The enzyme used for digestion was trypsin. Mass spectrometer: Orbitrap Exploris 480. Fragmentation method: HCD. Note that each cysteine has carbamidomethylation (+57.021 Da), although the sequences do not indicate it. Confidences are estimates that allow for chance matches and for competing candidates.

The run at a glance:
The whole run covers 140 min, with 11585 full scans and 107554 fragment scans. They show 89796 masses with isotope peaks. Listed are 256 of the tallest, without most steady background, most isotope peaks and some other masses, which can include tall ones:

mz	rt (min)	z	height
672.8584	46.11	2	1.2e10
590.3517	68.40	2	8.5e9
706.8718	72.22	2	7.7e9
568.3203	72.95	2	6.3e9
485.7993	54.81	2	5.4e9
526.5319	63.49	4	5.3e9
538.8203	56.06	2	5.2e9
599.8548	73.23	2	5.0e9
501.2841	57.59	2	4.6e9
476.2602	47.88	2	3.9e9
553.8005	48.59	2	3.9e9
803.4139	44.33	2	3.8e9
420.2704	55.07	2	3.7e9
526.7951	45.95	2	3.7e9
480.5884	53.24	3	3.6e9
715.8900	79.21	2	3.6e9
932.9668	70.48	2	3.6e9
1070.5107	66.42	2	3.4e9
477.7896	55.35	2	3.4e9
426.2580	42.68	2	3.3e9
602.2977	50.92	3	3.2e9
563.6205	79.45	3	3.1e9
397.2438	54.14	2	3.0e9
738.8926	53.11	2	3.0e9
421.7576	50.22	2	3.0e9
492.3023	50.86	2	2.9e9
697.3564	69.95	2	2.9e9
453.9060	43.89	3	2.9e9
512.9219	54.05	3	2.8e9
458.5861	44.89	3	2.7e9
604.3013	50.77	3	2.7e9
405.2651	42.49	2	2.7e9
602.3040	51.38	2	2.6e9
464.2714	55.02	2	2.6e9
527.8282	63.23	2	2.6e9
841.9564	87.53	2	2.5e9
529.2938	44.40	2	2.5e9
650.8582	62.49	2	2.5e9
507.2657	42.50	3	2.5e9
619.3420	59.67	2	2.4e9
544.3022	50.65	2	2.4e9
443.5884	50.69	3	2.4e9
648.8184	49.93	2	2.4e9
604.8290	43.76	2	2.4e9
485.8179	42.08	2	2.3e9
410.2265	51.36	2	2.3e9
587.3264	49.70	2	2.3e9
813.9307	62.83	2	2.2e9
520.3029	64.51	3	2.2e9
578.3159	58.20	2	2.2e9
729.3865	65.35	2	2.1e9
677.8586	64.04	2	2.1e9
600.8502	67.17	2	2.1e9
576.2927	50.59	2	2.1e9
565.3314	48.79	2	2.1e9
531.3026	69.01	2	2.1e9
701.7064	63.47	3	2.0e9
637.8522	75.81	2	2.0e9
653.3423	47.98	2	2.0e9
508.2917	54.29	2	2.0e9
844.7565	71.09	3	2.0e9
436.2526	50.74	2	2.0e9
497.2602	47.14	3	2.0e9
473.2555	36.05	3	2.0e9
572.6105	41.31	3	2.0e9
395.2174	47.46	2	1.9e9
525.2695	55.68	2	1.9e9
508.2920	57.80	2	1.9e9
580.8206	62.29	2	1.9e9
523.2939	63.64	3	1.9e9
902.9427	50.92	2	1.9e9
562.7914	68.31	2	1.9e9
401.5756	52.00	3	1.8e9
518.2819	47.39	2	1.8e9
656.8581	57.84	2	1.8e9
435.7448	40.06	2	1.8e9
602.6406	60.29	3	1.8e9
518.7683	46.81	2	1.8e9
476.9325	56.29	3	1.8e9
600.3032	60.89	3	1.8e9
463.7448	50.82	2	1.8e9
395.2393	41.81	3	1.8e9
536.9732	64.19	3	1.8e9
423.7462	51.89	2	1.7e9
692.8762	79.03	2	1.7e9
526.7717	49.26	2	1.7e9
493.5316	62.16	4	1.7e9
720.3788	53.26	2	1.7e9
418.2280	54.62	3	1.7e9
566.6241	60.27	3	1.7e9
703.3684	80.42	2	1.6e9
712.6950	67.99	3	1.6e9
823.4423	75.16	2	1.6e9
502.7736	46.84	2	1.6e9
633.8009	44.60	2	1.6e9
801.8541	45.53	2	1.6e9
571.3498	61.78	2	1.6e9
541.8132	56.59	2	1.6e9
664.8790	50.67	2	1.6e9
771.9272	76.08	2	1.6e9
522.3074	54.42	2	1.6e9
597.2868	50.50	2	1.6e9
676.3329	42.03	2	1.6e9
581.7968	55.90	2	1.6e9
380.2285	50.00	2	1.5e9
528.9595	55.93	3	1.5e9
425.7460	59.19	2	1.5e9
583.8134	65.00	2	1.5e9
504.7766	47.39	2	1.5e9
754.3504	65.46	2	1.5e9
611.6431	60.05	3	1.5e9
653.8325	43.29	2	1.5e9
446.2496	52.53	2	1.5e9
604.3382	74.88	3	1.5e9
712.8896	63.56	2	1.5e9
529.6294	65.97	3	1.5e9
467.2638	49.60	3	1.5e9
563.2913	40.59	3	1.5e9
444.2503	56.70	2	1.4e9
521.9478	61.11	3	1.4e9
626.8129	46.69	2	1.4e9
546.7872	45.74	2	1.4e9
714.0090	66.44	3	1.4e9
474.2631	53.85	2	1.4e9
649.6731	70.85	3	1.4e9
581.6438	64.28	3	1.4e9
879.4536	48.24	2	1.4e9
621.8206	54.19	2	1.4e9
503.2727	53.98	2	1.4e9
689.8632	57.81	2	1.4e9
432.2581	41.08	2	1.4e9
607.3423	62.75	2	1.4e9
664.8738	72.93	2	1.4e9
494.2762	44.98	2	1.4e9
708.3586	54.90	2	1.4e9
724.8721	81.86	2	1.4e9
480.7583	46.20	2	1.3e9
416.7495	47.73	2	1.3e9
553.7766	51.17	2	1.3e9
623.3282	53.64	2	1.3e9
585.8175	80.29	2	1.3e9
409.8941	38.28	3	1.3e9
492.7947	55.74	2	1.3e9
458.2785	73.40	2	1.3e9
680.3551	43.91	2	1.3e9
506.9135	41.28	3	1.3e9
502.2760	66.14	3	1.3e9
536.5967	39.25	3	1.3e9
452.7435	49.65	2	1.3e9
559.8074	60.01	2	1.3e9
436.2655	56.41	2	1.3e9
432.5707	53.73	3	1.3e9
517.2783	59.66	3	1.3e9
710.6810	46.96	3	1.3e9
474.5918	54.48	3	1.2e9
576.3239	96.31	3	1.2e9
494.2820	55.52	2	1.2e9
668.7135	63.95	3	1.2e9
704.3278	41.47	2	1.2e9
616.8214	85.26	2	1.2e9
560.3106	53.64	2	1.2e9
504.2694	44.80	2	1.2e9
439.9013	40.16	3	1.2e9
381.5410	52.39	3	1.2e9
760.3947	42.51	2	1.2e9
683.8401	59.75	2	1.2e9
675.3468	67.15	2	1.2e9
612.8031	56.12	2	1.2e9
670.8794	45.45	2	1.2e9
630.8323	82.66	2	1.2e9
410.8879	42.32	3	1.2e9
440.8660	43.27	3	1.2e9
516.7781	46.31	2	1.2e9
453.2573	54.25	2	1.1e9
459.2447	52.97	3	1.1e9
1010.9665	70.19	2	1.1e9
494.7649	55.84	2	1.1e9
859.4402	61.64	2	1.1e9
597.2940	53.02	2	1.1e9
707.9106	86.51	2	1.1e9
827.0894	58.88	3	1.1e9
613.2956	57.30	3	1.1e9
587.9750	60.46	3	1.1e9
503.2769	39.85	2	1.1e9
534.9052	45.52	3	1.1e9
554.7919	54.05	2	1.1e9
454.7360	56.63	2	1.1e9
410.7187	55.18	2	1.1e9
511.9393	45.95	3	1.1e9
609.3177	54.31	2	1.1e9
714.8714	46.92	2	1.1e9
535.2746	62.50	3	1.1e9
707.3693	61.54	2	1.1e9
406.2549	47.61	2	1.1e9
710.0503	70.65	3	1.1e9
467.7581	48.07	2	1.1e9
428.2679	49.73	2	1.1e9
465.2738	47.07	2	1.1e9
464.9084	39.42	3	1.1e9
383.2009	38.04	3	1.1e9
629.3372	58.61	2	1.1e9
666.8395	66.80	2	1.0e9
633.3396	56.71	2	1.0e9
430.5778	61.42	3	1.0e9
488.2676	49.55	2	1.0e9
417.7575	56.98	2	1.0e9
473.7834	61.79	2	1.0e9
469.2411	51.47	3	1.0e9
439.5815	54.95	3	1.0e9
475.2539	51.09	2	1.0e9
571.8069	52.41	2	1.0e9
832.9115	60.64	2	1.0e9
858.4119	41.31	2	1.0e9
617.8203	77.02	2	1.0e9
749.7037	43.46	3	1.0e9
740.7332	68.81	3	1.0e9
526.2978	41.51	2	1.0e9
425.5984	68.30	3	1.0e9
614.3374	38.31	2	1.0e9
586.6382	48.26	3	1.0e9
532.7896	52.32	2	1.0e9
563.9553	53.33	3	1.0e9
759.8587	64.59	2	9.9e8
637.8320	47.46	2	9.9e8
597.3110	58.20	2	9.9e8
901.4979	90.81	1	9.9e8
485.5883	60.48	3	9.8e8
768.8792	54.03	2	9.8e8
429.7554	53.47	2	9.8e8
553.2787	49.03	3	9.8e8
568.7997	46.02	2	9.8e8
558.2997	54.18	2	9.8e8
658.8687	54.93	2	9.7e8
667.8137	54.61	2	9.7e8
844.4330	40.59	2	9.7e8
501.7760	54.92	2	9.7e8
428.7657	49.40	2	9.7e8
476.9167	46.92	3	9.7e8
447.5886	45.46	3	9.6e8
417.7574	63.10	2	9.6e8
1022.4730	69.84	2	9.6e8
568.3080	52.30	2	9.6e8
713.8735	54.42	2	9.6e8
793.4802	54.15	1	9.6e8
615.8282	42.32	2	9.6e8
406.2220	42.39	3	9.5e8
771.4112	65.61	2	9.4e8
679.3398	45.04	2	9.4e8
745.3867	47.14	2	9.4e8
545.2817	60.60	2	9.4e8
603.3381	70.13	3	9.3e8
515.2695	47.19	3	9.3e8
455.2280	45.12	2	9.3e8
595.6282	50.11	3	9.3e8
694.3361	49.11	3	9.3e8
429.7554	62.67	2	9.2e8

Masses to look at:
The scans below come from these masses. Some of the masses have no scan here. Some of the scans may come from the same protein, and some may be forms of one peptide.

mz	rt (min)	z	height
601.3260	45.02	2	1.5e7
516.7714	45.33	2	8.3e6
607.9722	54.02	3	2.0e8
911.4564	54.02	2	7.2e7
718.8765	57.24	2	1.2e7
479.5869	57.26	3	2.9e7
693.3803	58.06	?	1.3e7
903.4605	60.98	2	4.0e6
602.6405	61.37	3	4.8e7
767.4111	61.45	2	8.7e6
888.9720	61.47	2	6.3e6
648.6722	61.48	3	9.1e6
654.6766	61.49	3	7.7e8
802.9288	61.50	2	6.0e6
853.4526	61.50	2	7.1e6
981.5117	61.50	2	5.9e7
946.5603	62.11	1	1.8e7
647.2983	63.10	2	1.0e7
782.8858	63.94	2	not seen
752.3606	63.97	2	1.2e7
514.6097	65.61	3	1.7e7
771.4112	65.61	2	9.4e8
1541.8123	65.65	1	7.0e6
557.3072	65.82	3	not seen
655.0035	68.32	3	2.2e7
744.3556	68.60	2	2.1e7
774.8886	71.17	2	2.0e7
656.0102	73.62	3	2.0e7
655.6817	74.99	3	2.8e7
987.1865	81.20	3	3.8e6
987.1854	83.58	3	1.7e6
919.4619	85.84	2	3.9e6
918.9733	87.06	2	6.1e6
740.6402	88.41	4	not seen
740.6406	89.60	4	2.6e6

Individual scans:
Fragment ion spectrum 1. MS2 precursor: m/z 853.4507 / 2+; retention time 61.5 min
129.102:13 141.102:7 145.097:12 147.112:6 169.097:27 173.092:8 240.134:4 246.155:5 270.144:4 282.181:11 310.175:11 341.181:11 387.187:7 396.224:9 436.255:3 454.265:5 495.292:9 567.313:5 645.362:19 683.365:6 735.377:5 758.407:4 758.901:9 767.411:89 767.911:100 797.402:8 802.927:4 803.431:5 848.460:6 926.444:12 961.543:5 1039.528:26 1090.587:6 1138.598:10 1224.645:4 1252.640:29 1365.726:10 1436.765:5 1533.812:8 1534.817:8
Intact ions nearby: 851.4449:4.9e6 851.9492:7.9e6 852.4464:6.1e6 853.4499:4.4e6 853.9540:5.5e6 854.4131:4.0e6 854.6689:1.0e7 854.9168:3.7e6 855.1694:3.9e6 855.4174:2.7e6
Fragment assignments:
mz,ion
129.102,y1-H2O
141.102,internal-AP-CO
145.097,a2
147.112,y1
169.097,internal-AP
173.092,b2
240.134,internal-APA
270.144,b3
282.181,internal-PAI
310.175,y2
341.181,b4
387.187,internal-EKE
396.224,internal-PAIN
436.255,b5-H2O
454.265,b5
495.292,internal-PAINV
567.313,y4
683.365,y11 2+
758.407,y13-H2O 2+
758.901,y13-NH3 2+
767.411,y13 2+
767.911,y13 2+ 13C
797.402,y6
802.927,y14 2+
803.431,y14 2+ 13C
926.444,y7
1039.528,y8
1138.598,y9
1252.640,y10
1365.726,y11
1436.765,y12
1533.812,y13
1534.817,y13 13C
Plausible peptides:
* TAPAINVLETEKEYK: secure

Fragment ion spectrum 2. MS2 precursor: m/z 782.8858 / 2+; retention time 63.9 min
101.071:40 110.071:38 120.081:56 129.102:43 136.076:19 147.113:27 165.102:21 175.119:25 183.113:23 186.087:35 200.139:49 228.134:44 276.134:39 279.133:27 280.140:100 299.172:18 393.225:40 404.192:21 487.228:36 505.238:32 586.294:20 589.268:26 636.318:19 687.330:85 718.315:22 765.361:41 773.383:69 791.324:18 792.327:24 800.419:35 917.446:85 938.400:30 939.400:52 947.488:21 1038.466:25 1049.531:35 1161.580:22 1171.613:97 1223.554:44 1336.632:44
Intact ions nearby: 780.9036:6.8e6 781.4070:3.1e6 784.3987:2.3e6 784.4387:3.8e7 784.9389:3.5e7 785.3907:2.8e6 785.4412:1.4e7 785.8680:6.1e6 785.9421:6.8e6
Fragment assignments:
mz,ion
101.071,imm. Q
120.081,imm. F
129.102,y1-H2O
147.113,y1
276.134,b2
404.192,b3
487.228,b4-H2O
505.238,b4
636.318,y11-H2O 2+
687.330,y6
765.361,b6
800.419,y7
1161.580,y10
Plausible peptides:
* FQQTM[Oxidation]ILPDNVDK: secure

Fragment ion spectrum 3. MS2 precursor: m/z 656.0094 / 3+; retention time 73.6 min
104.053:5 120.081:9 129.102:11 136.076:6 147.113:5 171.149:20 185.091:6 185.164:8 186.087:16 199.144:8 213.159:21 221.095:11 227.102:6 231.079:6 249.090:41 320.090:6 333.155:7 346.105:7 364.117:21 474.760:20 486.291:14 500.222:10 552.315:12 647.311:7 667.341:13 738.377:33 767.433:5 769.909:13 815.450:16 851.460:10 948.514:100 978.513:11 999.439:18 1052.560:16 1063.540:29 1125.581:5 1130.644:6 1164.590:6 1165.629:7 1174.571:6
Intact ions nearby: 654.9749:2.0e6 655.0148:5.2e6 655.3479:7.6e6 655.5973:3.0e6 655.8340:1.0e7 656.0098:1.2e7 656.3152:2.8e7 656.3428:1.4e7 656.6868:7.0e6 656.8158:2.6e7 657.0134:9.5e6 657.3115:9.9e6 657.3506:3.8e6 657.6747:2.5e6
Fragment assignments:
mz,ion
120.081,imm. F
129.102,y1-H2O
136.076,imm. Y
147.113,y1
171.149,a2
199.144,b2
767.433,y6
769.909,y13 2+
1052.560,y9
Plausible peptides:
* VVDNPEFIN[Deamidated]GITEVYKK: probable

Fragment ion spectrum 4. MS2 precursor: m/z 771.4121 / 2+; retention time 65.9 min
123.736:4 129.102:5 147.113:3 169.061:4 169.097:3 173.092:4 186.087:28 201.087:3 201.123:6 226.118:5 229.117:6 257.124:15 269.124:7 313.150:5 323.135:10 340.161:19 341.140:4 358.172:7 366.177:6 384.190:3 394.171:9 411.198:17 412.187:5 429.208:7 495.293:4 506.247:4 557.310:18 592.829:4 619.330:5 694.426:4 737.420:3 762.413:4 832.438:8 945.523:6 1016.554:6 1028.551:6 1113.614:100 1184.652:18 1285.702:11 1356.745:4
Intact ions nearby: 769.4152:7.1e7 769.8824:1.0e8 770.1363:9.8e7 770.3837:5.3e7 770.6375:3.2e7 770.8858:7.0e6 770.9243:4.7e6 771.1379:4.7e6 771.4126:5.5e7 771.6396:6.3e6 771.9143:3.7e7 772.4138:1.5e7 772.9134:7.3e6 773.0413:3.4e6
Fragment assignments:
mz,ion
129.102,y1-H2O
147.113,y1
169.061,b2-NH3
169.097,internal-AP
173.092,internal-AT
186.087,b2
257.124,b3
340.161,b4-H2O
358.172,b4
411.198,b5-H2O
412.187,b5-NH3
429.208,b5
495.293,internal-PAINV
506.247,y4
557.310,y10 2+
592.829,y11 2+
619.330,y5
762.413,precursor-H2O 2+
832.438,y7
945.523,y8
1016.554,y9
1113.614,y10
1184.652,y11
1285.702,y12
1356.745,y13
Plausible peptides:
* ANATAPAINVLETEK: secure

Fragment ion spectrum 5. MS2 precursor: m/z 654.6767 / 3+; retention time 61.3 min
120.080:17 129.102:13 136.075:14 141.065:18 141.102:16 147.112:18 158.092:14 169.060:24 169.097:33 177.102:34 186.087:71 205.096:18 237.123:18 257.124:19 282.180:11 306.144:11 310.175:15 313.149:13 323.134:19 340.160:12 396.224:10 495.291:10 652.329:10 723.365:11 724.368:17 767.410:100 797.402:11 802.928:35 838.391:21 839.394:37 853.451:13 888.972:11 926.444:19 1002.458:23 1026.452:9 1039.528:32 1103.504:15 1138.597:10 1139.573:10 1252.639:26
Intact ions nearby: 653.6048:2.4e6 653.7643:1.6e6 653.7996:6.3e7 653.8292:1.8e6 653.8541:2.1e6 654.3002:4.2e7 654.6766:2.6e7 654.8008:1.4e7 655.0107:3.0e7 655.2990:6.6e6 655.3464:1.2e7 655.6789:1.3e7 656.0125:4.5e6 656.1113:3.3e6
Compared with scan 1, the neutral mass is about 256.12 Da heavier. The two peak together, so the shorter may have broken off the longer in the ion source. The peaks in common include scan 1's y2, y6, y7, y8, y9, y10, y13 2+ and y14 2+.
Fragment assignments:
mz,ion
129.102,y1-H2O
136.075,imm. Y
141.102,internal-AP-CO
147.112,y1
158.092,a2
169.060,b2-NH3
169.097,internal-AP
186.087,b2
257.124,b3
282.180,internal-PAI
310.175,y2
340.160,b4-H2O
396.224,internal-PAIN
495.291,internal-PAINV
767.410,y13 2+
797.402,y6
802.928,y14 2+
853.451,y15 2+
888.972,y16 2+
926.444,y7
1039.528,y8
1138.597,y9
1252.639,y10
Plausible peptides:
* ANATAPAINVLETEKEYK: secure
Probable second peptide in the scan: GFTYDAGADYVK, 2+, precursor 653.80. Ions: b2 205.096, b3 306.144, y6 652.329, y7 723.365, y8 838.391

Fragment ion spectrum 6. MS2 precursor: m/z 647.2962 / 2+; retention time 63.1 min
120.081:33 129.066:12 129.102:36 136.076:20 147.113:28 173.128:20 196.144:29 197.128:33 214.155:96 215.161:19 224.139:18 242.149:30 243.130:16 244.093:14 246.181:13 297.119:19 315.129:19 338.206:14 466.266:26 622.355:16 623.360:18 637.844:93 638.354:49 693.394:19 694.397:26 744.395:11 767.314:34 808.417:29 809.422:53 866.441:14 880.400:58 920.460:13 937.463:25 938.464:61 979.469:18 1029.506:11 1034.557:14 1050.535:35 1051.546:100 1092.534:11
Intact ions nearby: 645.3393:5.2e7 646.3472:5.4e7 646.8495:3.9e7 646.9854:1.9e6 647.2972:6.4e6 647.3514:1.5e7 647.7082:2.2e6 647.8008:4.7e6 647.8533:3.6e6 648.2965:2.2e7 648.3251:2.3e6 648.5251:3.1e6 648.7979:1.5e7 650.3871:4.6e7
Fragment assignments:
mz,ion
244.093,b2
297.119,b3-H2O
315.129,b3
767.314,y6
880.400,y7
979.469,y8
Plausible peptides:
* ENAVIENMMSR: probable
Probable second peptide in the scan: QILEDAGVGYVK, 2+, precursor 646.35. Ions: y1 147.113, b2 242.149, y2 246.181, y4 466.266, y6 622.355, y7 693.394, y8 808.417, y9 937.463

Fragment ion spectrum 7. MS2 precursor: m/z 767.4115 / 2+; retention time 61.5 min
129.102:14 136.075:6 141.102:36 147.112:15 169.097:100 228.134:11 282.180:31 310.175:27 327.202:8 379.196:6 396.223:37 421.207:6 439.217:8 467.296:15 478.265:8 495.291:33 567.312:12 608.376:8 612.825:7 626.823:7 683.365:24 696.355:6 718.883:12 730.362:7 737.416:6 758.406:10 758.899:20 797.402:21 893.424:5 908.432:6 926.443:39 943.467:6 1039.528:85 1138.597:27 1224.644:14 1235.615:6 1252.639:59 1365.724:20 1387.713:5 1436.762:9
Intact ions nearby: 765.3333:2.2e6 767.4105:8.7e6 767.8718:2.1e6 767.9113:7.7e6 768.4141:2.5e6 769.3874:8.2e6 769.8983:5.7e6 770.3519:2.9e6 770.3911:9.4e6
Compared with scan 1, the neutral mass is about 172.08 Da lighter. Recurring here: that scan's y6, y7, y8, y9, y10, y11, y11 2+ and y12. Shifted by that mass: that scan's b4 to 169.097 (b2 here), b5 to 282.180 (b3 here).
Fragment assignments:
mz,ion
129.102,y1-H2O
136.075,imm. Y
141.102,a2
147.112,y1
169.097,b2
228.134,internal-IN
282.180,b3
310.175,y2
327.202,internal-INV
379.196,b4-NH3
396.223,b4
421.207,y3-H2O
439.217,y3
467.296,a5
478.265,b5-NH3
495.291,b5
567.312,y4
608.376,b6
612.825,b11 2+
626.823,y10 2+
683.365,y11 2+
696.355,y5
718.883,y12 2+
737.416,b7
758.406,precursor-H2O 2+
758.899,precursor-NH3 2+
797.402,y6
908.432,y7-H2O
926.443,y7
1039.528,y8
1138.597,y9
1224.644,b11
1235.615,y10-NH3
1252.639,y10
1365.724,y11
1387.713,b12
1436.762,y12
Plausible peptides:
* PAINVLETEKEYK: secure

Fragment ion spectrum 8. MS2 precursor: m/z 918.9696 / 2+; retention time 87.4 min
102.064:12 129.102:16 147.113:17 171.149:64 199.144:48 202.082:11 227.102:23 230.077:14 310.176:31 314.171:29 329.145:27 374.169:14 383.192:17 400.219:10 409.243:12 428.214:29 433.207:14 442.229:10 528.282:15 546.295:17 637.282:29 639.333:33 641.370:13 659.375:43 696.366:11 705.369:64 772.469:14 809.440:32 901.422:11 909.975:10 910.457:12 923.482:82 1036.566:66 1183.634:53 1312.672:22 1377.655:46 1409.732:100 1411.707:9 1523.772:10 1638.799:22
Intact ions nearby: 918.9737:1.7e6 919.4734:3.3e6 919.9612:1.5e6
Relative to scan 3, this peptide measures about 129.08 Da lighter. Shared peaks include scan 3's b2 and y1. Shifted by that mass, divided by the ion's charge: that scan's y9 to 923.482 (y8 here), y13 2+ to 705.369 (y12 2+ here).
Fragment assignments:
mz,ion
129.102,y1-H2O
147.113,y1
171.149,a2
199.144,b2
202.082,internal-DN-CO
227.102,internal-PE
230.077,internal-DN
310.176,y2
314.171,b3
329.145,internal-VDN
374.169,internal-PEF
400.219,a4
409.243,y3
428.214,b4
637.282,b6-NH3
639.333,y5
696.366,y12-H2O 2+
705.369,y12 2+
809.440,y7
910.457,precursor-NH3 2+
923.482,y8
1036.566,y9
1183.634,y10
1312.672,y11
1409.732,y12
1523.772,y13
1638.799,y14
Plausible peptides:
* VVDNPEFINGITEVYK: secure

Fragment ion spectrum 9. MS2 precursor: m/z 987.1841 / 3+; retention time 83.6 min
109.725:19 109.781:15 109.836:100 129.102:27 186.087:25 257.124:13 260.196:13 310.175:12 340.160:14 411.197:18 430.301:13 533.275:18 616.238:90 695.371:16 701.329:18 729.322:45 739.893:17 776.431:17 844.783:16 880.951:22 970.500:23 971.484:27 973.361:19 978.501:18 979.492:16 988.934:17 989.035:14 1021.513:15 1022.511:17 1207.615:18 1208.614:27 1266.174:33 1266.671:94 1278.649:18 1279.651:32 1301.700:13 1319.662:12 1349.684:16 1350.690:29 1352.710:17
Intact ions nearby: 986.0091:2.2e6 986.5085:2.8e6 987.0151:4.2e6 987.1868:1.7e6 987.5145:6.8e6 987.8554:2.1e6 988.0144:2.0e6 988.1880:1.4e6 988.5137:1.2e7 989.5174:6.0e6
Relative to scan 5, this peptide measures about 997.52 Da heavier. The peaks in common include scan 5's b2 and b3. Shifted by that mass, divided by the ion's charge: that scan's y13 2+ to 1266.174 (y23 2+ here), y14 2+ to 1301.700 (y24 2+ here).
Fragment assignments:
mz,ion
129.102,y1-H2O
186.087,b2
257.124,b3
340.160,b4-H2O
411.197,b5-H2O
533.275,y5
1266.174,y23 2+
1266.671,b13
1301.700,y24 2+
Plausible peptides:
* ANATAPAINVLETEKEYKVELAAPGMTK: uncertain

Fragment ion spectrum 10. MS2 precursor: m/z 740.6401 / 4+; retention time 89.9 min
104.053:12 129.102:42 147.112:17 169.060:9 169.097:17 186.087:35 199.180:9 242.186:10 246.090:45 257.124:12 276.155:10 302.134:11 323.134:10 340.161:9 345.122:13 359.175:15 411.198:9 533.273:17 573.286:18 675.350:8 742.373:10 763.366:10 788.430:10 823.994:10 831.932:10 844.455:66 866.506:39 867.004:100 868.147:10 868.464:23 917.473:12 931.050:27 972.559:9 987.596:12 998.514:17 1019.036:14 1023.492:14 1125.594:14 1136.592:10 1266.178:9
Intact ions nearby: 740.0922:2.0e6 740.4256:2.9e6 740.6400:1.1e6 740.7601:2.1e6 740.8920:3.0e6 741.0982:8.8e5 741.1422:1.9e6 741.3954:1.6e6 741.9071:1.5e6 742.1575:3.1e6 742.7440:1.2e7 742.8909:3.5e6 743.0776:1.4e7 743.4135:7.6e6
Relative to scan 5, the neutral mass is about 997.52 Da heavier. Shared peaks include scan 5's b2, b3 and y1. Moved by the same mass, divided by the ion's charge: scan 5's y13 2+ to 1266.178 (y23 2+ here).
Fragment assignments:
mz,ion
104.053,imm. M
129.102,y1-H2O
147.112,y1
169.060,b2-NH3
186.087,b2
257.124,b3
340.161,b4-H2O
411.198,b5-H2O
533.273,y5
675.350,y7
788.430,y8
844.455,y23 3+
868.147,y24 3+
917.473,y9
1019.036,y18 2+
1125.594,y20 2+
1266.178,y23 2+
Plausible peptides:
* ANATAPAINVLETEKEYKVELAAPGMTK: probable

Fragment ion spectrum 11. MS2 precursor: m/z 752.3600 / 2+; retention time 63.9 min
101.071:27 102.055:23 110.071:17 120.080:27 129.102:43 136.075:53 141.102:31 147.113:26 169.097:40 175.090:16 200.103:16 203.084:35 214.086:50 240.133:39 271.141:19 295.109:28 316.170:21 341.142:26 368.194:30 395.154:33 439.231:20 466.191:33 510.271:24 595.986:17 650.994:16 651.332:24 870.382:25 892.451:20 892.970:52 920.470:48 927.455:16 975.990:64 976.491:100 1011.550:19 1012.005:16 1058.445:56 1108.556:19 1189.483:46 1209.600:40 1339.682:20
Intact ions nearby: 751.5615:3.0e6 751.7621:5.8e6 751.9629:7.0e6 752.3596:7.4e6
Fragment assignments:
mz,ion
102.055,imm. E
120.080,imm. F
129.102,y1-H2O
136.075,imm. Y
147.113,y1
295.109,b2
920.470,y8
1108.556,y10
1209.600,y11
Plausible peptides:
* FM[Oxidation]TSTPEAAEYLK: probable
Probable second peptide in the scan: AMIMGMSSEAGYEK, 2+, precursor 752.83. Ions: b2 203.084, b3 316.170, y8 870.382, y10 1058.445, y11 1189.483

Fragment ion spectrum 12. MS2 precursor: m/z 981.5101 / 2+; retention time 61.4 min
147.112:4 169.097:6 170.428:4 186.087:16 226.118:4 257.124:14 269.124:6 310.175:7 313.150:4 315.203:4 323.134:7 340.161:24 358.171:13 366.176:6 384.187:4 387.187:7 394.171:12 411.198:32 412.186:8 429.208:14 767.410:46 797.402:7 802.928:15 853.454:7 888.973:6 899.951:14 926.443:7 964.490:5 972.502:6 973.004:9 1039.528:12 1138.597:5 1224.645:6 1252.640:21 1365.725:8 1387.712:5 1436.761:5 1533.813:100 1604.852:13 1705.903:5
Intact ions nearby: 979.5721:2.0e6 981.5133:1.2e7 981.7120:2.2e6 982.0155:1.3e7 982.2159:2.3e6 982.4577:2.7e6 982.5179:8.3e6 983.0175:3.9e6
Same neutral mass as scan 5, in a different charge state and at about the same time. Recurring here: scan 5's y7, y8, y9, y10, y13 2+, y14 2+, y15 2+ and y16 2+.
Fragment assignments:
mz,ion
147.112,y1
169.097,internal-AP
186.087,b2
257.124,b3
310.175,y2
340.161,b4-H2O
358.171,b4
387.187,internal-EKE
411.198,b5-H2O
412.186,b5-NH3
429.208,b5
767.410,y13 2+
797.402,y6
802.928,y14 2+
853.454,y15 2+
888.973,y16 2+
899.951,b17-NH3 2+
926.443,y7
972.502,precursor-H2O 2+
973.004,precursor-NH3 2+
1039.528,y8
1138.597,y9
1252.640,y10
1365.725,y11
1436.761,y12
1533.813,y13
1604.852,y14
1705.903,y15
Plausible peptides:
* ANATAPAINVLETEKEYK: secure

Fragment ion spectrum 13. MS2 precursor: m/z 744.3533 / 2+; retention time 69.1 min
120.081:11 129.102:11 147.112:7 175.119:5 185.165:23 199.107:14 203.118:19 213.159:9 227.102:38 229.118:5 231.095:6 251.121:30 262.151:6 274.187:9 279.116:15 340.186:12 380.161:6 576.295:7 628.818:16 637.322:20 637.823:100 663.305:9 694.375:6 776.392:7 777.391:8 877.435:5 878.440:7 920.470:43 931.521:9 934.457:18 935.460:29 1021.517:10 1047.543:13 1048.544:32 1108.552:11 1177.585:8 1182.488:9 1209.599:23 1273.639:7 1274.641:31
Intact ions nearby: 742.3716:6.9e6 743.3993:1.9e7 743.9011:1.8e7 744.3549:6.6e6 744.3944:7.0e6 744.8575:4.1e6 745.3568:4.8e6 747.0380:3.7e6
Relative to scan 11, this peptide measures about 16.01 Da lighter. Recurring here: scan 11's y1, y8, y10 and y11.
Fragment assignments:
mz,ion
120.081,imm. F
129.102,y1-H2O
147.112,y1
251.121,a2
279.116,b2
380.161,b3
694.375,y6
920.470,y8
1021.517,y9
1108.552,y10
1209.599,y11
Plausible peptides:
* FMTSTPEAAEYLK: secure
Probable second peptide in the scan: VIPELGTLNSAESR, 2+, precursor 743.40. Ions: y1 175.119, b2 213.159, y2 262.151, y6 663.305, y7 776.392, y8 877.435, y9 934.457, y10 1047.543, y12 1273.639

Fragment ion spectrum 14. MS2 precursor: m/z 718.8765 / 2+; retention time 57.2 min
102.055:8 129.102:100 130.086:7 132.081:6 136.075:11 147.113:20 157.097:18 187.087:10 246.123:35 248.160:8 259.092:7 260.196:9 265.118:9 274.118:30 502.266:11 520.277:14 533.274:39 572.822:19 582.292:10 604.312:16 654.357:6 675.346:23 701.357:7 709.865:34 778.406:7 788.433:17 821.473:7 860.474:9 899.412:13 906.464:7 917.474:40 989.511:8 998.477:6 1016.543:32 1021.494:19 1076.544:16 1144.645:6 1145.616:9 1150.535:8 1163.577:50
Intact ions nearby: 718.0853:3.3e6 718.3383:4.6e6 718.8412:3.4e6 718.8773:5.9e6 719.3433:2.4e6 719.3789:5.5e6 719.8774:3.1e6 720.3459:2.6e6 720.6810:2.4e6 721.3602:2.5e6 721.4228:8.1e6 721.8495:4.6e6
Compared with scan 10, the neutral mass is about 1522.79 Da lighter. Recurring here: scan 10's y1, y5, y7, y8 and y9.
Fragment assignments:
mz,ion
102.055,a1
129.102,y1-H2O
130.086,y1-NH3
136.075,imm. Y
147.113,y1
248.160,y2
265.118,a2
502.266,b4-H2O
520.277,b4
533.274,y5
572.822,y11 2+
604.312,y6
654.357,y12 2+
675.346,y7
709.865,precursor-H2O 2+
788.433,y8
917.474,y9
1016.543,y10
1144.645,y11
Plausible peptides:
* EYKVELAAPGMTK: secure

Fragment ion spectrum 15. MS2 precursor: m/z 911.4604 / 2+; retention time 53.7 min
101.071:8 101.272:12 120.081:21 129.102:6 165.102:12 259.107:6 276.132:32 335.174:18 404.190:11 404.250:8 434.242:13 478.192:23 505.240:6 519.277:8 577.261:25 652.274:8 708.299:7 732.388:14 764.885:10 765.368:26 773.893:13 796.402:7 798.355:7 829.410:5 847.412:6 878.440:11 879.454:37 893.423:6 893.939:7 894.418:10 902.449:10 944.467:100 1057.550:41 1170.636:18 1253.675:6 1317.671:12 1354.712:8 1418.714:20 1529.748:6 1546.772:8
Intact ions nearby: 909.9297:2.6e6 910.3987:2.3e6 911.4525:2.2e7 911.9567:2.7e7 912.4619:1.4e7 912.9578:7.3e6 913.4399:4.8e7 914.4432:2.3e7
Relative to scan 2, this peptide measures about 257.15 Da heavier. Recurring here: that scan's b2, b3, b4 and b6. Shifted by that mass: scan 2's y6 to 944.467 (y8 here), y7 to 1057.550 (y9 here), y10 to 1418.714 (y12 here).
Fragment assignments:
mz,ion
101.071,imm. Q
120.081,imm. F
129.102,y1-H2O
259.107,b2-NH3
276.132,b2
404.190,b3
404.250,y3
505.240,b4
519.277,y4
652.274,b5
732.388,y6
764.885,b13-H2O 2+
765.368,b6
773.893,b13 2+
829.410,y7-H2O
847.412,y7
878.440,b7
879.454,precursor-CH4SO 2+
902.449,precursor-H2O 2+
944.467,y8
1057.550,y9
1170.636,y10
1253.675,y11-CH4SO
1317.671,y11
1354.712,y12-CH4SO
1418.714,y12
1529.748,b13-NH3
1546.772,b13
Plausible peptides:
* FQQTM[Oxidation]ILPDNVDKEK: secure

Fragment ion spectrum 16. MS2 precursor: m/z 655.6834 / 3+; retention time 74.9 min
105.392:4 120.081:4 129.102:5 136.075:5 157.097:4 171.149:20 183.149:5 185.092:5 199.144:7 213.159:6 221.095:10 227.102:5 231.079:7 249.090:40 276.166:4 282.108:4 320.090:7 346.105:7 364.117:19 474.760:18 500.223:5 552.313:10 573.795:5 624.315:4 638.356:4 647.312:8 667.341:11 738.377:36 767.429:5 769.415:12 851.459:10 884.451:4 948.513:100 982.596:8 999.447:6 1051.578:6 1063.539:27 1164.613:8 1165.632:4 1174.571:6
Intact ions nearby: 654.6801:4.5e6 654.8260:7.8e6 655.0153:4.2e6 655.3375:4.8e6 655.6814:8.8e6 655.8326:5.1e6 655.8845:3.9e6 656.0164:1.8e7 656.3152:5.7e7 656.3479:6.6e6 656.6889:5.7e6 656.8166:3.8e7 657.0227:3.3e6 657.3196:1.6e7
Against scan 3, the neutral mass is about 0.98 Da lighter. Shared peaks include that scan's b2 and y6. Shifted by that mass, divided by the ion's charge: scan 3's y9 to 1051.578, y13 2+ to 769.415.
Fragment assignments:
mz,ion
120.081,imm. F
129.102,y1-H2O
136.075,imm. Y
171.149,a2
199.144,b2
767.429,y6
769.415,y13 2+
1051.578,y9
Plausible peptides:
* VVDNPEFINGITEVYKK: probable
Probable second peptide in the scan: M[Oxidation]TDPIADYLTR, 2+, precursor 656.31. Ions: b2 249.090, y2 276.166, b3 364.117, y4 552.313, y5 667.341, y6 738.377, y7 851.459, y8 948.513, y9 1063.539

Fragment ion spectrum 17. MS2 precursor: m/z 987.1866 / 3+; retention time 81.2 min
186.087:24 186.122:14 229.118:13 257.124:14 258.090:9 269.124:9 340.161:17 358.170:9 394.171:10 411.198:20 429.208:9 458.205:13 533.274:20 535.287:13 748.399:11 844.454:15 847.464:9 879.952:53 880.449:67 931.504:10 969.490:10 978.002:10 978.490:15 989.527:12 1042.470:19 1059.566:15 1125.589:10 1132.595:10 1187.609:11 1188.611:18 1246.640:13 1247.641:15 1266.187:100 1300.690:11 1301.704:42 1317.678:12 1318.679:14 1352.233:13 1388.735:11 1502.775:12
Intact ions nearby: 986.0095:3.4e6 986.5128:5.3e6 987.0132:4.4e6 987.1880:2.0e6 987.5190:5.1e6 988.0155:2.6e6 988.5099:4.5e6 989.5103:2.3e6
Same neutral mass as scan 10, in a different charge state, but 9 min earlier. The peaks in common include scan 10's b2, b3, y5, y20 2+ and y23 2+.
Fragment assignments:
mz,ion
186.087,b2
229.118,internal-VE
257.124,b3
340.161,b4-H2O
358.170,b4
411.198,b5-H2O
429.208,b5
533.274,y5
1059.566,y19-H2O 2+
1125.589,y20 2+
1266.187,y23 2+
1301.704,y24 2+
1352.233,y25 2+
Plausible peptides:
* ANATAPAINVLETEKEYKVELAAPGMTK: uncertain

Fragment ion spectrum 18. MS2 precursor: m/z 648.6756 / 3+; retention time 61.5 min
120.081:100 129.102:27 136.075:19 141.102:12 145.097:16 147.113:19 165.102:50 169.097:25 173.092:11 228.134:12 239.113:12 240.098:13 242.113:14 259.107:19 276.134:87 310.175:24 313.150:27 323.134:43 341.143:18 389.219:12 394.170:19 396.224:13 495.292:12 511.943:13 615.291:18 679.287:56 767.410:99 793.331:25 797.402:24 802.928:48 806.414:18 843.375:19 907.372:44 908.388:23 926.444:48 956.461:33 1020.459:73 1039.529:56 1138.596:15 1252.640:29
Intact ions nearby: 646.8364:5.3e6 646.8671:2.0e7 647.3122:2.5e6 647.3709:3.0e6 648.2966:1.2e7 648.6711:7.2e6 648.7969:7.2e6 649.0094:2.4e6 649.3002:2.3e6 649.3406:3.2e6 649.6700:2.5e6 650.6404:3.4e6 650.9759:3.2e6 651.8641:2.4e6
Compared with scan 12, this peptide measures about 18.00 Da lighter. Recurring here: scan 12's y2, y6, y7, y8, y9, y10, y13 2+ and y14 2+.
Fragment assignments:
mz,ion
129.102,y1-H2O
136.075,imm. Y
147.113,y1
239.113,b3-H2O
240.098,b3-NH3
310.175,y2
323.134,b4-NH3
394.170,b5-NH3
396.224,internal-PAIN
495.292,internal-PAINV
767.410,y13 2+
797.402,y6
802.928,y14 2+
806.414,b9
926.444,y7
1039.529,y8
1138.596,y9
1252.640,y10
Plausible peptides:
* ANAT[Dehydrated]APAINVLETEKEYK: favoured

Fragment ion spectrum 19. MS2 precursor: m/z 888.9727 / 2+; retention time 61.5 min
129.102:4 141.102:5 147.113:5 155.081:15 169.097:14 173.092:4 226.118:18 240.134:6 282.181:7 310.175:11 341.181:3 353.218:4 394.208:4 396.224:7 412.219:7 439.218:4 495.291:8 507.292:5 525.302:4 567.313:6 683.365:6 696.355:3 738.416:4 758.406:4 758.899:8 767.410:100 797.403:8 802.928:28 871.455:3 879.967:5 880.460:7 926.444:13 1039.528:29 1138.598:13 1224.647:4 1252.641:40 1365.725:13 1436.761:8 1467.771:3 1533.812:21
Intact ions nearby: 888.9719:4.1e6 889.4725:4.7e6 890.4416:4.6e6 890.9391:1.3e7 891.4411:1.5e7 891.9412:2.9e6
Against scan 1, this peptide measures about 71.04 Da heavier. Recurring here: scan 1's y9, y10, y11, y11 2+, y12, y13, y13 2+ and y14 2+. Moved by the same mass: that scan's b3 to 341.181 (b4 here), b4 to 412.219 (b5 here), b5 to 525.302 (b6 here).
Fragment assignments:
mz,ion
129.102,y1-H2O
141.102,internal-AP-CO
147.113,y1
155.081,b2-H2O
169.097,internal-AP
173.092,b2
226.118,b3-H2O
240.134,internal-APA
282.181,internal-PAI
310.175,y2
341.181,b4
353.218,internal-APAI
394.208,b5-H2O
396.224,internal-PAIN
412.219,b5
439.218,y3
495.291,internal-PAINV
507.292,b6-H2O
525.302,b6
567.313,y4
683.365,y11 2+
696.355,y5
738.416,b8
758.406,y13-H2O 2+
758.899,y13-NH3 2+
767.410,y13 2+
797.403,y6
802.928,y14 2+
879.967,precursor-H2O 2+
880.460,precursor-NH3 2+
926.444,y7
1039.528,y8
1138.598,y9
1252.641,y10
1365.725,y11
1436.761,y12
1467.771,b14
1533.812,y13
Plausible peptides:
* ATAPAINVLETEKEYK: secure

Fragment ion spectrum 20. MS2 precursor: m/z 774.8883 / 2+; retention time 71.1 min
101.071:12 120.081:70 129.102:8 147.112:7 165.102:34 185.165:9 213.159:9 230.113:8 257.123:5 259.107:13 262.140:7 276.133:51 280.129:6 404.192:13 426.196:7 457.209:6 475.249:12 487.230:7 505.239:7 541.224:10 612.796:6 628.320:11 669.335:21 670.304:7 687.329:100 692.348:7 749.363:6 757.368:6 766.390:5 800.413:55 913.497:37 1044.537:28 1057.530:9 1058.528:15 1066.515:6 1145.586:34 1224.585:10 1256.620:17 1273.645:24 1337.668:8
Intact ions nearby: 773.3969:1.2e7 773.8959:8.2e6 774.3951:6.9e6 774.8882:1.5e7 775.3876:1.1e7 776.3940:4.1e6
Against scan 2, this peptide measures about 16.00 Da lighter. Recurring here: scan 2's b2, b3, b4, y1, y6 and y7. Shifted by that mass: that scan's b6 to 749.363, y10 to 1145.586.
Fragment assignments:
mz,ion
101.071,imm. Q
120.081,imm. F
129.102,y1-H2O
147.112,y1
230.113,internal-QT
257.123,internal-QQ
259.107,b2-NH3
262.140,y2
276.133,b2
404.192,b3
426.196,internal-PDNV
475.249,y4
487.230,b4-H2O
505.239,b4
541.224,internal-PDNVD
628.320,y11-H2O 2+
670.304,y6-NH3
687.329,y6
692.348,y12-H2O 2+
749.363,b6
800.413,y7
913.497,y8
1044.537,y9
1145.586,y10
1256.620,y11-NH3
1273.645,y11
Plausible peptides:
* FQQTMILPDNVDK: secure

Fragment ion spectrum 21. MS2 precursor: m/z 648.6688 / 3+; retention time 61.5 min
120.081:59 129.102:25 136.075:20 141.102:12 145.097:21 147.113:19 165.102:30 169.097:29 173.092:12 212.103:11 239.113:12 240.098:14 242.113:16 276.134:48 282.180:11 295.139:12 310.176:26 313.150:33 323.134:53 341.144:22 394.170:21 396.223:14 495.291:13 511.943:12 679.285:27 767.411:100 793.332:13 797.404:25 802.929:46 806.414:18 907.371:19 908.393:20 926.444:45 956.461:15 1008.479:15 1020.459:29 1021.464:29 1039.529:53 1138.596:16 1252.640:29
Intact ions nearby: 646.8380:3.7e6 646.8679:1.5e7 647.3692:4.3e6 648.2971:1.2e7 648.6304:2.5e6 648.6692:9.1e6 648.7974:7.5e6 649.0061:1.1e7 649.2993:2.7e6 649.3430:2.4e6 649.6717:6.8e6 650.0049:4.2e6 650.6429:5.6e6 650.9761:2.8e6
Compared with scan 12, this peptide measures about 18.02 Da lighter. The peaks in common include that scan's y2, y6, y7, y8, y9, y10, y13 2+ and y14 2+.
Fragment assignments:
mz,ion
129.102,y1-H2O
136.075,imm. Y
141.102,internal-AP-CO
147.113,y1
169.097,internal-AP
239.113,b3-H2O
240.098,b3-NH3
282.180,internal-PAI
310.176,y2
323.134,b4-NH3
394.170,b5-NH3
396.223,internal-PAIN
495.291,internal-PAINV
767.411,y13 2+
797.404,y6
802.929,y14 2+
806.414,b9
926.444,y7
1039.529,y8
1138.596,y9
1252.640,y10
Plausible peptides:
* ANAT[Dehydrated]APAINVLETEKEYK: favoured

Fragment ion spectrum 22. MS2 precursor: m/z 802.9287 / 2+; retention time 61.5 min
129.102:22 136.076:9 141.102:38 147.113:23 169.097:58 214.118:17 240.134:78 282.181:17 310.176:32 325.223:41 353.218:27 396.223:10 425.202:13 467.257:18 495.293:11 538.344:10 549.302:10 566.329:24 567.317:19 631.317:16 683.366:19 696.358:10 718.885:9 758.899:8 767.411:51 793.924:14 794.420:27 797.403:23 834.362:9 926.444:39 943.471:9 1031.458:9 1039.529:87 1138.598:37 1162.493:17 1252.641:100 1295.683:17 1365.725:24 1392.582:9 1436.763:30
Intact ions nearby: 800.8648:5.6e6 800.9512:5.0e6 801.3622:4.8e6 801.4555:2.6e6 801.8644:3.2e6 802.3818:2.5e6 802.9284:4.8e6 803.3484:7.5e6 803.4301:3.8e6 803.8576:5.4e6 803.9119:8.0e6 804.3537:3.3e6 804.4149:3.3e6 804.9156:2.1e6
Against scan 7, the neutral mass is about 71.03 Da heavier. Shared peaks include scan 7's y7, y8, y9, y10, y11, y11 2+, y12 and y12 2+. Moved by the same mass: that scan's b2 to 240.134 (b3 here), b3 to 353.218 (b4 here), b4 to 467.257 (b5 here), b5 to 566.329 (b6 here), b11 to 1295.683 (b12 here).
Fragment assignments:
mz,ion
129.102,y1-H2O
136.076,imm. Y
141.102,a2
147.113,y1
169.097,b2
214.118,internal-NV
240.134,b3
282.181,internal-PAI
310.176,y2
325.223,a4
353.218,b4
396.223,internal-PAIN
467.257,b5
495.293,internal-PAINV
549.302,b6-NH3
566.329,b6
567.317,y4
683.366,y11 2+
696.358,y5
718.885,y12 2+
758.899,y13-NH3 2+
767.411,y13 2+
793.924,precursor-H2O 2+
794.420,precursor-NH3 2+
797.403,y6
926.444,y7
1039.529,y8
1138.598,y9
1252.641,y10
1295.683,b12
1365.725,y11
1436.763,y12
Plausible peptides:
* APAINVLETEKEYK: secure

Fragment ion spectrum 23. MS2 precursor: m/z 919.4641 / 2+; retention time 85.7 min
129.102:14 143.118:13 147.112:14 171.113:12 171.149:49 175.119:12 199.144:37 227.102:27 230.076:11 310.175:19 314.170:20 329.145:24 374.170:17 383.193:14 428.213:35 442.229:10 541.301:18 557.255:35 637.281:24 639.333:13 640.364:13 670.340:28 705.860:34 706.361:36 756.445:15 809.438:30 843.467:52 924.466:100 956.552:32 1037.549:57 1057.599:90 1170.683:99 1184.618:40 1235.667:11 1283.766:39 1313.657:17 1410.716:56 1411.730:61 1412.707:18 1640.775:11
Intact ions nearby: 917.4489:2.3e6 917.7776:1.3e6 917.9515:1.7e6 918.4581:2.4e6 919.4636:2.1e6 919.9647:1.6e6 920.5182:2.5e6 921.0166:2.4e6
Against scan 8, this peptide measures about 0.99 Da heavier. Recurring here: that scan's b2, b3, b4, y1, y2, y5 and y7. Moved by the same mass: that scan's y8 to 924.466, y9 to 1037.549, y10 to 1184.618, y11 to 1313.657, y12 to 1410.716.
Fragment assignments:
mz,ion
129.102,y1-H2O
143.118,internal-GI-CO
147.112,y1
171.113,internal-GI
171.149,a2
199.144,b2
227.102,internal-PE
230.076,internal-DN
310.175,y2
314.170,b3
329.145,internal-VDN
374.170,internal-PEF
428.213,b4
637.281,b6-NH3
639.333,y5
705.860,y12 2+
706.361,y12 2+ 13C
809.438,y7
924.466,y8
1037.549,y9
1184.618,y10
1313.657,y11
1410.716,y12
1411.730,y12 13C
Plausible peptides:
* VVDNPEFIN[Deamidated]GITEVYK: secure

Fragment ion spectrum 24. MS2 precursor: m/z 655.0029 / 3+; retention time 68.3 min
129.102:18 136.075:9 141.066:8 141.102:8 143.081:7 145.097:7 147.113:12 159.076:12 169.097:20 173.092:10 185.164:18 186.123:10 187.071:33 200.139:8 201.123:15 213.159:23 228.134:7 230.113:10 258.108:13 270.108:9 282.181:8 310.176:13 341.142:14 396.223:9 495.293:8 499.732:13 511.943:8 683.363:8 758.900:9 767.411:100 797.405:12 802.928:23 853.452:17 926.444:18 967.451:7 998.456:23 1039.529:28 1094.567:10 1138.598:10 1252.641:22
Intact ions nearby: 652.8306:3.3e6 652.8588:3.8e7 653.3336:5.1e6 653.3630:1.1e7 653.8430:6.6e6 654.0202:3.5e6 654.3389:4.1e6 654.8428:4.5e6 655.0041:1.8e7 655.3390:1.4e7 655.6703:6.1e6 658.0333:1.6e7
Compared with scan 5, the neutral mass is about 0.98 Da heavier. Recurring here: that scan's y6, y7, y8, y9, y10, y13 2+, y14 2+ and y15 2+. Moved by the same mass: that scan's b2 to 187.071, b3 to 258.108.
Fragment assignments:
mz,ion
129.102,y1-H2O
136.075,imm. Y
141.102,internal-AP-CO
145.097,internal-AT-CO
147.113,y1
159.076,a2
169.097,internal-AP
173.092,internal-AT
185.164,internal-VL-CO
187.071,b2
200.139,internal-IN-CO
213.159,internal-VL
228.134,internal-IN
230.113,a3
258.108,b3
282.181,internal-PAI
310.176,y2
341.142,b4-H2O
396.223,internal-PAIN
495.293,internal-PAINV
683.363,y11 2+
758.900,y13-NH3 2+
767.411,y13 2+
797.405,y6
802.928,y14 2+
853.452,y15 2+
926.444,y7
1039.529,y8
1138.598,y9
1252.641,y10
Plausible peptides:
* AN[Deamidated]ATAPAINVLETEKEYK: probable

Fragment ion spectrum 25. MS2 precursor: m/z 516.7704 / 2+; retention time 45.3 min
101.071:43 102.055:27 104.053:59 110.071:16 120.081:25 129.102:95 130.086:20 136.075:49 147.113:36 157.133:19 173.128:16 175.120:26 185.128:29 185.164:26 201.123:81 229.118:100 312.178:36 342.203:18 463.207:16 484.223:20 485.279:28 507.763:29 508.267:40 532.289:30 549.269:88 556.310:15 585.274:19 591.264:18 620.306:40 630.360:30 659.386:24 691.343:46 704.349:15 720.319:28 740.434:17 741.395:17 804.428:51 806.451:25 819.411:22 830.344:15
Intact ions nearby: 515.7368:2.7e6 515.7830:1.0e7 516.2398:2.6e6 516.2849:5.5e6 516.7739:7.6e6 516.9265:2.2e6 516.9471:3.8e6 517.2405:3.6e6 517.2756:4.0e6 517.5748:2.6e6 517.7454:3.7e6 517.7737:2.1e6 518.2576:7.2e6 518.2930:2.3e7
Fragment assignments:
mz,ion
102.055,imm. E
104.053,imm. M
129.102,y1-H2O
130.086,y1-NH3
147.113,y1
157.133,internal-LA-CO
185.128,internal-LA
201.123,a2
229.118,b2
342.203,b3
507.763,precursor-H2O 2+
549.269,y5
556.310,y6-CH4SO
620.306,y6
691.343,y7
740.434,y8-CH4SO
804.428,y8
Plausible peptides:
* VELAAPGM[Oxidation]TK: secure

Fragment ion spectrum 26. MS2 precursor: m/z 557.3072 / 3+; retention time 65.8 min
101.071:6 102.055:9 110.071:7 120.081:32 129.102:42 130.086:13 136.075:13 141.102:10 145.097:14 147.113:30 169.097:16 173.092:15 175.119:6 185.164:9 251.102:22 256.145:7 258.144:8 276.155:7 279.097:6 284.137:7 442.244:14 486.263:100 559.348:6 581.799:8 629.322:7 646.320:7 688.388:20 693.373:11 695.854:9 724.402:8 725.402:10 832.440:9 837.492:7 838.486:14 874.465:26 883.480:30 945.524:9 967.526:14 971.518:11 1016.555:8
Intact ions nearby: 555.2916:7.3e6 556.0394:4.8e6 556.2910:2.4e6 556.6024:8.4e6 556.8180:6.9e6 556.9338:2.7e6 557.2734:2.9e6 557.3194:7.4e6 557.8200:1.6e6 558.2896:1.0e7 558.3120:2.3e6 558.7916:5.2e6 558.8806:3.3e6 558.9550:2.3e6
Compared with scan 4, this peptide measures about 128.09 Da heavier. The peaks in common include scan 4's y1, y7, y8 and y9. Shifted by that mass: that scan's b4 to 486.263 (b5 here).
Fragment assignments:
mz,ion
102.055,imm. E
129.102,y1-H2O
130.086,y1-NH3
147.113,y1
258.144,y2-H2O
276.155,y2
486.263,b5
725.402,b8
832.440,y7
838.486,b9
945.524,y8
1016.555,y9
Plausible peptides:
* KANATAPAINVLETEK: probable

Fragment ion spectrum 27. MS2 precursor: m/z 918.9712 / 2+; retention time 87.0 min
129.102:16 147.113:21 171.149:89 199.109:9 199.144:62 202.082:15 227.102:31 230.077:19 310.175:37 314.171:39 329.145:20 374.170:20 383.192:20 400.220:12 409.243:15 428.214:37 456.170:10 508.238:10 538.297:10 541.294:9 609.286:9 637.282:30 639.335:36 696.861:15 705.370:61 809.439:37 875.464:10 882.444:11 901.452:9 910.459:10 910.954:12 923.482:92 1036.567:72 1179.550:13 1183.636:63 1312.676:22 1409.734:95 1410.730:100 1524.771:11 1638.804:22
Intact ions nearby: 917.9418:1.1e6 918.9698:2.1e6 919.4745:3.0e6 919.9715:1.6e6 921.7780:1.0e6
Same precursor as scan 8 and at about the same time. The peaks in common include that scan's y7, y8, y9, y10, y11, y12, y12 2+ and y14.
Fragment assignments:
mz,ion
129.102,y1-H2O
147.113,y1
171.149,a2
199.109,internal-PE-CO
199.144,b2
202.082,internal-DN-CO
227.102,internal-PE
230.077,internal-DN
310.175,y2
314.171,b3
329.145,internal-VDN
374.170,internal-PEF
400.220,a4
409.243,y3
428.214,b4
456.170,internal-DNPE
508.238,b5-NH3
637.282,b6-NH3
639.335,y5
696.861,y12-NH3 2+
705.370,y12 2+
809.439,y7
910.459,precursor-NH3 2+
910.954,precursor-NH3 2+ 13C
923.482,y8
1036.567,y9
1183.636,y10
1312.676,y11
1409.734,y12
1410.730,y12 13C
1638.804,y14
Plausible peptides:
* VVDNPEFINGITEVYK: secure

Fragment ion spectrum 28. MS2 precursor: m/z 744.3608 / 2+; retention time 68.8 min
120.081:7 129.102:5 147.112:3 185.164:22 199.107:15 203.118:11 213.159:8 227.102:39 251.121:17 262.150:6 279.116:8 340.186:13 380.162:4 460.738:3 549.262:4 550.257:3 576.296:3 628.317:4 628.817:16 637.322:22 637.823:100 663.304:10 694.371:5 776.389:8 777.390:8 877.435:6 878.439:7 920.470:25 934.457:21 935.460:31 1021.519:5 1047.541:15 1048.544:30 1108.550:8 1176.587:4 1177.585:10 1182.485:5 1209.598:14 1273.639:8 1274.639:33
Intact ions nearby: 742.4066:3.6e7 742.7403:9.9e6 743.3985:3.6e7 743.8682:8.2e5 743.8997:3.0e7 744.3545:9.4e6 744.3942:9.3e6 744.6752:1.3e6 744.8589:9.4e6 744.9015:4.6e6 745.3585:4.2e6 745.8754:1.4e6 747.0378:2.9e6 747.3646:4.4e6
Same precursor as scan 13 and at about the same time. The peaks in common include that scan's b2, b3, y1, y6, y8, y9, y10 and y11.
Fragment assignments:
mz,ion
120.081,imm. F
129.102,y1-H2O
147.112,y1
251.121,a2
279.116,b2
380.162,b3
460.738,y8 2+
694.371,y6
920.470,y8
1021.519,y9
1108.550,y10
1209.598,y11
Plausible peptides:
* FMTSTPEAAEYLK: secure
Probable second peptide in the scan: VIPELGTLNSAESR, 2+, precursor 743.40. Ions: b2 213.159, y2 262.150, y5 549.262, y6 663.304, y7 776.389, y8 877.435, y9 934.457, y10 1047.541, y11 1176.587, y12 1273.639

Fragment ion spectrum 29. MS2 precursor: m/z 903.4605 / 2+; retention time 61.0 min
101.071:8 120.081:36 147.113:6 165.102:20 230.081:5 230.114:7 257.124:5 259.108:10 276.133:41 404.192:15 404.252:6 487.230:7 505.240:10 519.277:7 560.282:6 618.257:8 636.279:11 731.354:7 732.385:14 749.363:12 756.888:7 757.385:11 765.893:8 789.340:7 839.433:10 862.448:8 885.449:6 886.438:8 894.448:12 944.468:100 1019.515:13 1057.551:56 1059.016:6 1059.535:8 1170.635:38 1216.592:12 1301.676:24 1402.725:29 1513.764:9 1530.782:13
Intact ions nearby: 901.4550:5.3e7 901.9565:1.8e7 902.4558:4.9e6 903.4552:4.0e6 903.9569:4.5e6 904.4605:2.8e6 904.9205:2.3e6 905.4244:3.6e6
Relative to scan 15, this peptide measures about 16.00 Da lighter. Recurring here: scan 15's b3, b4, y3, y4, y6, y8, y9 and y10. Moved by the same mass: scan 15's b5 to 636.279, b6 to 749.363, b7 to 862.448, y11 to 1301.676, y12 to 1402.725.
Fragment assignments:
mz,ion
101.071,imm. Q
120.081,imm. F
147.113,y1
230.114,internal-QT
257.124,internal-QQ
259.108,b2-NH3
276.133,b2
404.192,b3
404.252,y3
487.230,b4-H2O
505.240,b4
519.277,y4
636.279,b5
731.354,b6-H2O
732.385,y6
749.363,b6
862.448,b7
894.448,precursor-H2O 2+
944.468,y8
1057.551,y9
1170.635,y10
1301.676,y11
1402.725,y12
Plausible peptides:
* FQQTMILPDNVDKEK: secure

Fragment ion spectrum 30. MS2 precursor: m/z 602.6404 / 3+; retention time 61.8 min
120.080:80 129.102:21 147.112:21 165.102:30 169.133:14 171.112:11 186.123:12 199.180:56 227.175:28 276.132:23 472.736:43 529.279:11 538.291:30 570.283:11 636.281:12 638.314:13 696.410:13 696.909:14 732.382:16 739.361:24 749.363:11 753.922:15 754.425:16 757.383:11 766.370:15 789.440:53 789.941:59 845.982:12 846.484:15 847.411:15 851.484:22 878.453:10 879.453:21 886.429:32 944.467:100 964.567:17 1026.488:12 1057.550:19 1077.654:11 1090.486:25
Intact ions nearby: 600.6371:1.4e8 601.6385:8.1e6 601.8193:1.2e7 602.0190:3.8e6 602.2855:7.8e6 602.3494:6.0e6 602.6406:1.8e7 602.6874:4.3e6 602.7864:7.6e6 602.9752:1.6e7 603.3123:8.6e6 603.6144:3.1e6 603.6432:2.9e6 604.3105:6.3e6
Same neutral mass as scan 29, in a different charge state. Recurring here: scan 29's b2, b5, b6, y1, y6, y8 and y9.
Fragment assignments:
mz,ion
120.080,imm. F
129.102,y1-H2O
147.112,y1
276.132,b2
472.736,y8 2+
529.279,y9 2+
636.281,b5
732.382,y6
749.363,b6
847.411,y7
944.467,y8
1057.550,y9
Plausible peptides:
* FQQTMILPDNVDKEK: secure

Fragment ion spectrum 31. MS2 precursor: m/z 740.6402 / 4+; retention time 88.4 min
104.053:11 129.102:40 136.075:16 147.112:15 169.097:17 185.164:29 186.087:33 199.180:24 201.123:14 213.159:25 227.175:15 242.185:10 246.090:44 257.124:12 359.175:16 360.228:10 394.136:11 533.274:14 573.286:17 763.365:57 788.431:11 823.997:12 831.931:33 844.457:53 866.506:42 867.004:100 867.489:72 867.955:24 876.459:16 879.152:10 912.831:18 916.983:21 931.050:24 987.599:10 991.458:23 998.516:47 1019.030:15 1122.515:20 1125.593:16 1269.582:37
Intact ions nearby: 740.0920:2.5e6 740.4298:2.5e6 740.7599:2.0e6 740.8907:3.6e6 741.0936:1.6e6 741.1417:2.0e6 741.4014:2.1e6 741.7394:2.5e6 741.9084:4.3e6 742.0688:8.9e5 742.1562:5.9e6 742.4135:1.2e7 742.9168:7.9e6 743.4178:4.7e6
Same precursor as scan 10. The peaks in common include scan 10's b2, b3, y1, y5, y8, y18 2+, y20 2+ and y23 3+.
Fragment assignments:
mz,ion
104.053,imm. M
129.102,y1-H2O
136.075,imm. Y
147.112,y1
186.087,b2
257.124,b3
533.274,y5
788.431,y8
844.457,y23 3+
1019.030,y18 2+
1125.593,y20 2+
Plausible peptides:
* ANATAPAINVLETEKEYKVELAAPGMTK: probable

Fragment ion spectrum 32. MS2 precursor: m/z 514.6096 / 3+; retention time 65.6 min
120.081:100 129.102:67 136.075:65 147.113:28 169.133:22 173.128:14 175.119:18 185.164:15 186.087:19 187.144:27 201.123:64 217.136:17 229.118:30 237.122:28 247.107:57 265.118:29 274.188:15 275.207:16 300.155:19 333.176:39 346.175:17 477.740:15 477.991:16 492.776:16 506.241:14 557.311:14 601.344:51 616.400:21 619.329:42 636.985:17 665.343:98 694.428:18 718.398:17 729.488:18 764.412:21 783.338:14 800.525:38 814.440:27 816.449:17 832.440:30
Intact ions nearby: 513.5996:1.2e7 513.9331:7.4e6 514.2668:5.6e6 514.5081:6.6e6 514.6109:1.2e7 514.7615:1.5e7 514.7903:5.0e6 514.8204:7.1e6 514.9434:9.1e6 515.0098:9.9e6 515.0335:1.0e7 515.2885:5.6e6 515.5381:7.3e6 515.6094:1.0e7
The same neutral mass as scan 4, in a different charge state and at about the same time. Shared peaks include scan 4's b2, y1, y4, y5, y7 and y10 2+.
Fragment assignments:
mz,ion
129.102,y1-H2O
147.113,y1
186.087,b2
506.241,y4
557.311,y10 2+
619.329,y5
718.398,y6
832.440,y7
Plausible peptides:
* ANATAPAINVLETEK: secure
Probable second peptide in the scan: DLALLIDKK, 2+, precursor 514.82. Ions: b2 229.118, y2 275.207, b3 300.155, y5 616.400, y6 729.488, y7 800.525

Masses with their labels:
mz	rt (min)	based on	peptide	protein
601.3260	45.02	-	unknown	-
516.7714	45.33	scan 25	VELAAPGM[Oxidation]TK	Hsp20/alpha crystallin family protein (A0A139KQ06)
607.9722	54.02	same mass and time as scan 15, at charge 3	FQQTM[Oxidation]ILPDNVDKEK	Hsp20/alpha crystallin family protein (A0A139KQ06)
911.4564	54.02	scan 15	FQQTM[Oxidation]ILPDNVDKEK	Hsp20/alpha crystallin family protein (A0A139KQ06)
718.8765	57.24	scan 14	EYKVELAAPGMTK	Hsp20/alpha crystallin family protein (A0A139KQ06)
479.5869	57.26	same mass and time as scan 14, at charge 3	EYKVELAAPGMTK	Hsp20/alpha crystallin family protein (A0A139KQ06)
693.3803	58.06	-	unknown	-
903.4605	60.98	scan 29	FQQTMILPDNVDKEK	Hsp20/alpha crystallin family protein (A0A139KQ06)
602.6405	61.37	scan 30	FQQTMILPDNVDKEK	Hsp20/alpha crystallin family protein (A0A139KQ06)
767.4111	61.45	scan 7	PAINVLETEKEYK	Hsp20/alpha crystallin family protein (A0A139KQ06)
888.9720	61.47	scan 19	ATAPAINVLETEKEYK	Hsp20/alpha crystallin family protein (A0A139KQ06)
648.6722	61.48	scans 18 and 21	ANAT[Dehydrated]APAINVLETEKEYK (uncertain)	Hsp20/alpha crystallin family protein (A0A139KQ06), if the peptide is right
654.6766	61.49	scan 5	ANATAPAINVLETEKEYK	Hsp20/alpha crystallin family protein (A0A139KQ06)
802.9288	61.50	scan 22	APAINVLETEKEYK	Hsp20/alpha crystallin family protein (A0A139KQ06)
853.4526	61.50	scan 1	TAPAINVLETEKEYK	Hsp20/alpha crystallin family protein (A0A139KQ06)
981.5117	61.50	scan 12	ANATAPAINVLETEKEYK	Hsp20/alpha crystallin family protein (A0A139KQ06)
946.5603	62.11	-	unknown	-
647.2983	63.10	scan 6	ENAVIENMMSR	frp
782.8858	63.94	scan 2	FQQTM[Oxidation]ILPDNVDK	Hsp20/alpha crystallin family protein (A0A139KQ06)
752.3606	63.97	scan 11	FM[Oxidation]TSTPEAAEYLK	frp
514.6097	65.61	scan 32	ANATAPAINVLETEK	Hsp20/alpha crystallin family protein (A0A139KQ06)
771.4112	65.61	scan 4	ANATAPAINVLETEK	Hsp20/alpha crystallin family protein (A0A139KQ06)
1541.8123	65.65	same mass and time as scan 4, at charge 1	ANATAPAINVLETEK	Hsp20/alpha crystallin family protein (A0A139KQ06)
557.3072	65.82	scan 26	KANATAPAINVLETEK	Hsp20/alpha crystallin family protein (A0A139KQ06)
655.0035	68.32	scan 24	AN[Deamidated]ATAPAINVLETEKEYK	Hsp20/alpha crystallin family protein (A0A139KQ06)
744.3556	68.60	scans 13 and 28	FMTSTPEAAEYLK	frp
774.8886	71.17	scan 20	FQQTMILPDNVDK	Hsp20/alpha crystallin family protein (A0A139KQ06)
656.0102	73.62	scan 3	VVDNPEFIN[Deamidated]GITEVYKK	frp
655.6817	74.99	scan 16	VVDNPEFINGITEVYKK	frp
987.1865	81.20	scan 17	ANATAPAINVLETEKEYKVELAAPGMTK (uncertain)	Hsp20/alpha crystallin family protein (A0A139KQ06), if the peptide is right
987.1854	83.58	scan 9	ANATAPAINVLETEKEYKVELAAPGMTK (uncertain)	Hsp20/alpha crystallin family protein (A0A139KQ06), if the peptide is right
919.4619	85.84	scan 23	VVDNPEFIN[Deamidated]GITEVYK	frp
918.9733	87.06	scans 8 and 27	VVDNPEFINGITEVYK	frp
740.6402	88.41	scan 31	ANATAPAINVLETEKEYKVELAAPGMTK	Hsp20/alpha crystallin family protein (A0A139KQ06)
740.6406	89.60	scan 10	ANATAPAINVLETEKEYKVELAAPGMTK	Hsp20/alpha crystallin family protein (A0A139KQ06)

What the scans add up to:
- Scans 1, 2, 4, 5, 7, 10, 12, 14, 15, 19, 20, 22, 24, 25, 26, 29, 30, 31 and 32: 12 peptides of Hsp20/alpha crystallin family protein (HMPREF2531_04983, A0A139KQ06, Bacteroides intestinalis). These scans cover residues 26-54 and 96-110 of its 142 residues. Scans 9, 17, 18 and 21 may belong here too.
- Scans 3, 6, 8, 11, 13, 16, 23, 27 and 28: 4 peptides of NADPH-flavin oxidoreductase (frp, A0A6N2V8L3, Bacteroides intestinalis). These scans cover residues 37-47, 86-102 and 166-178 of its 215 residues.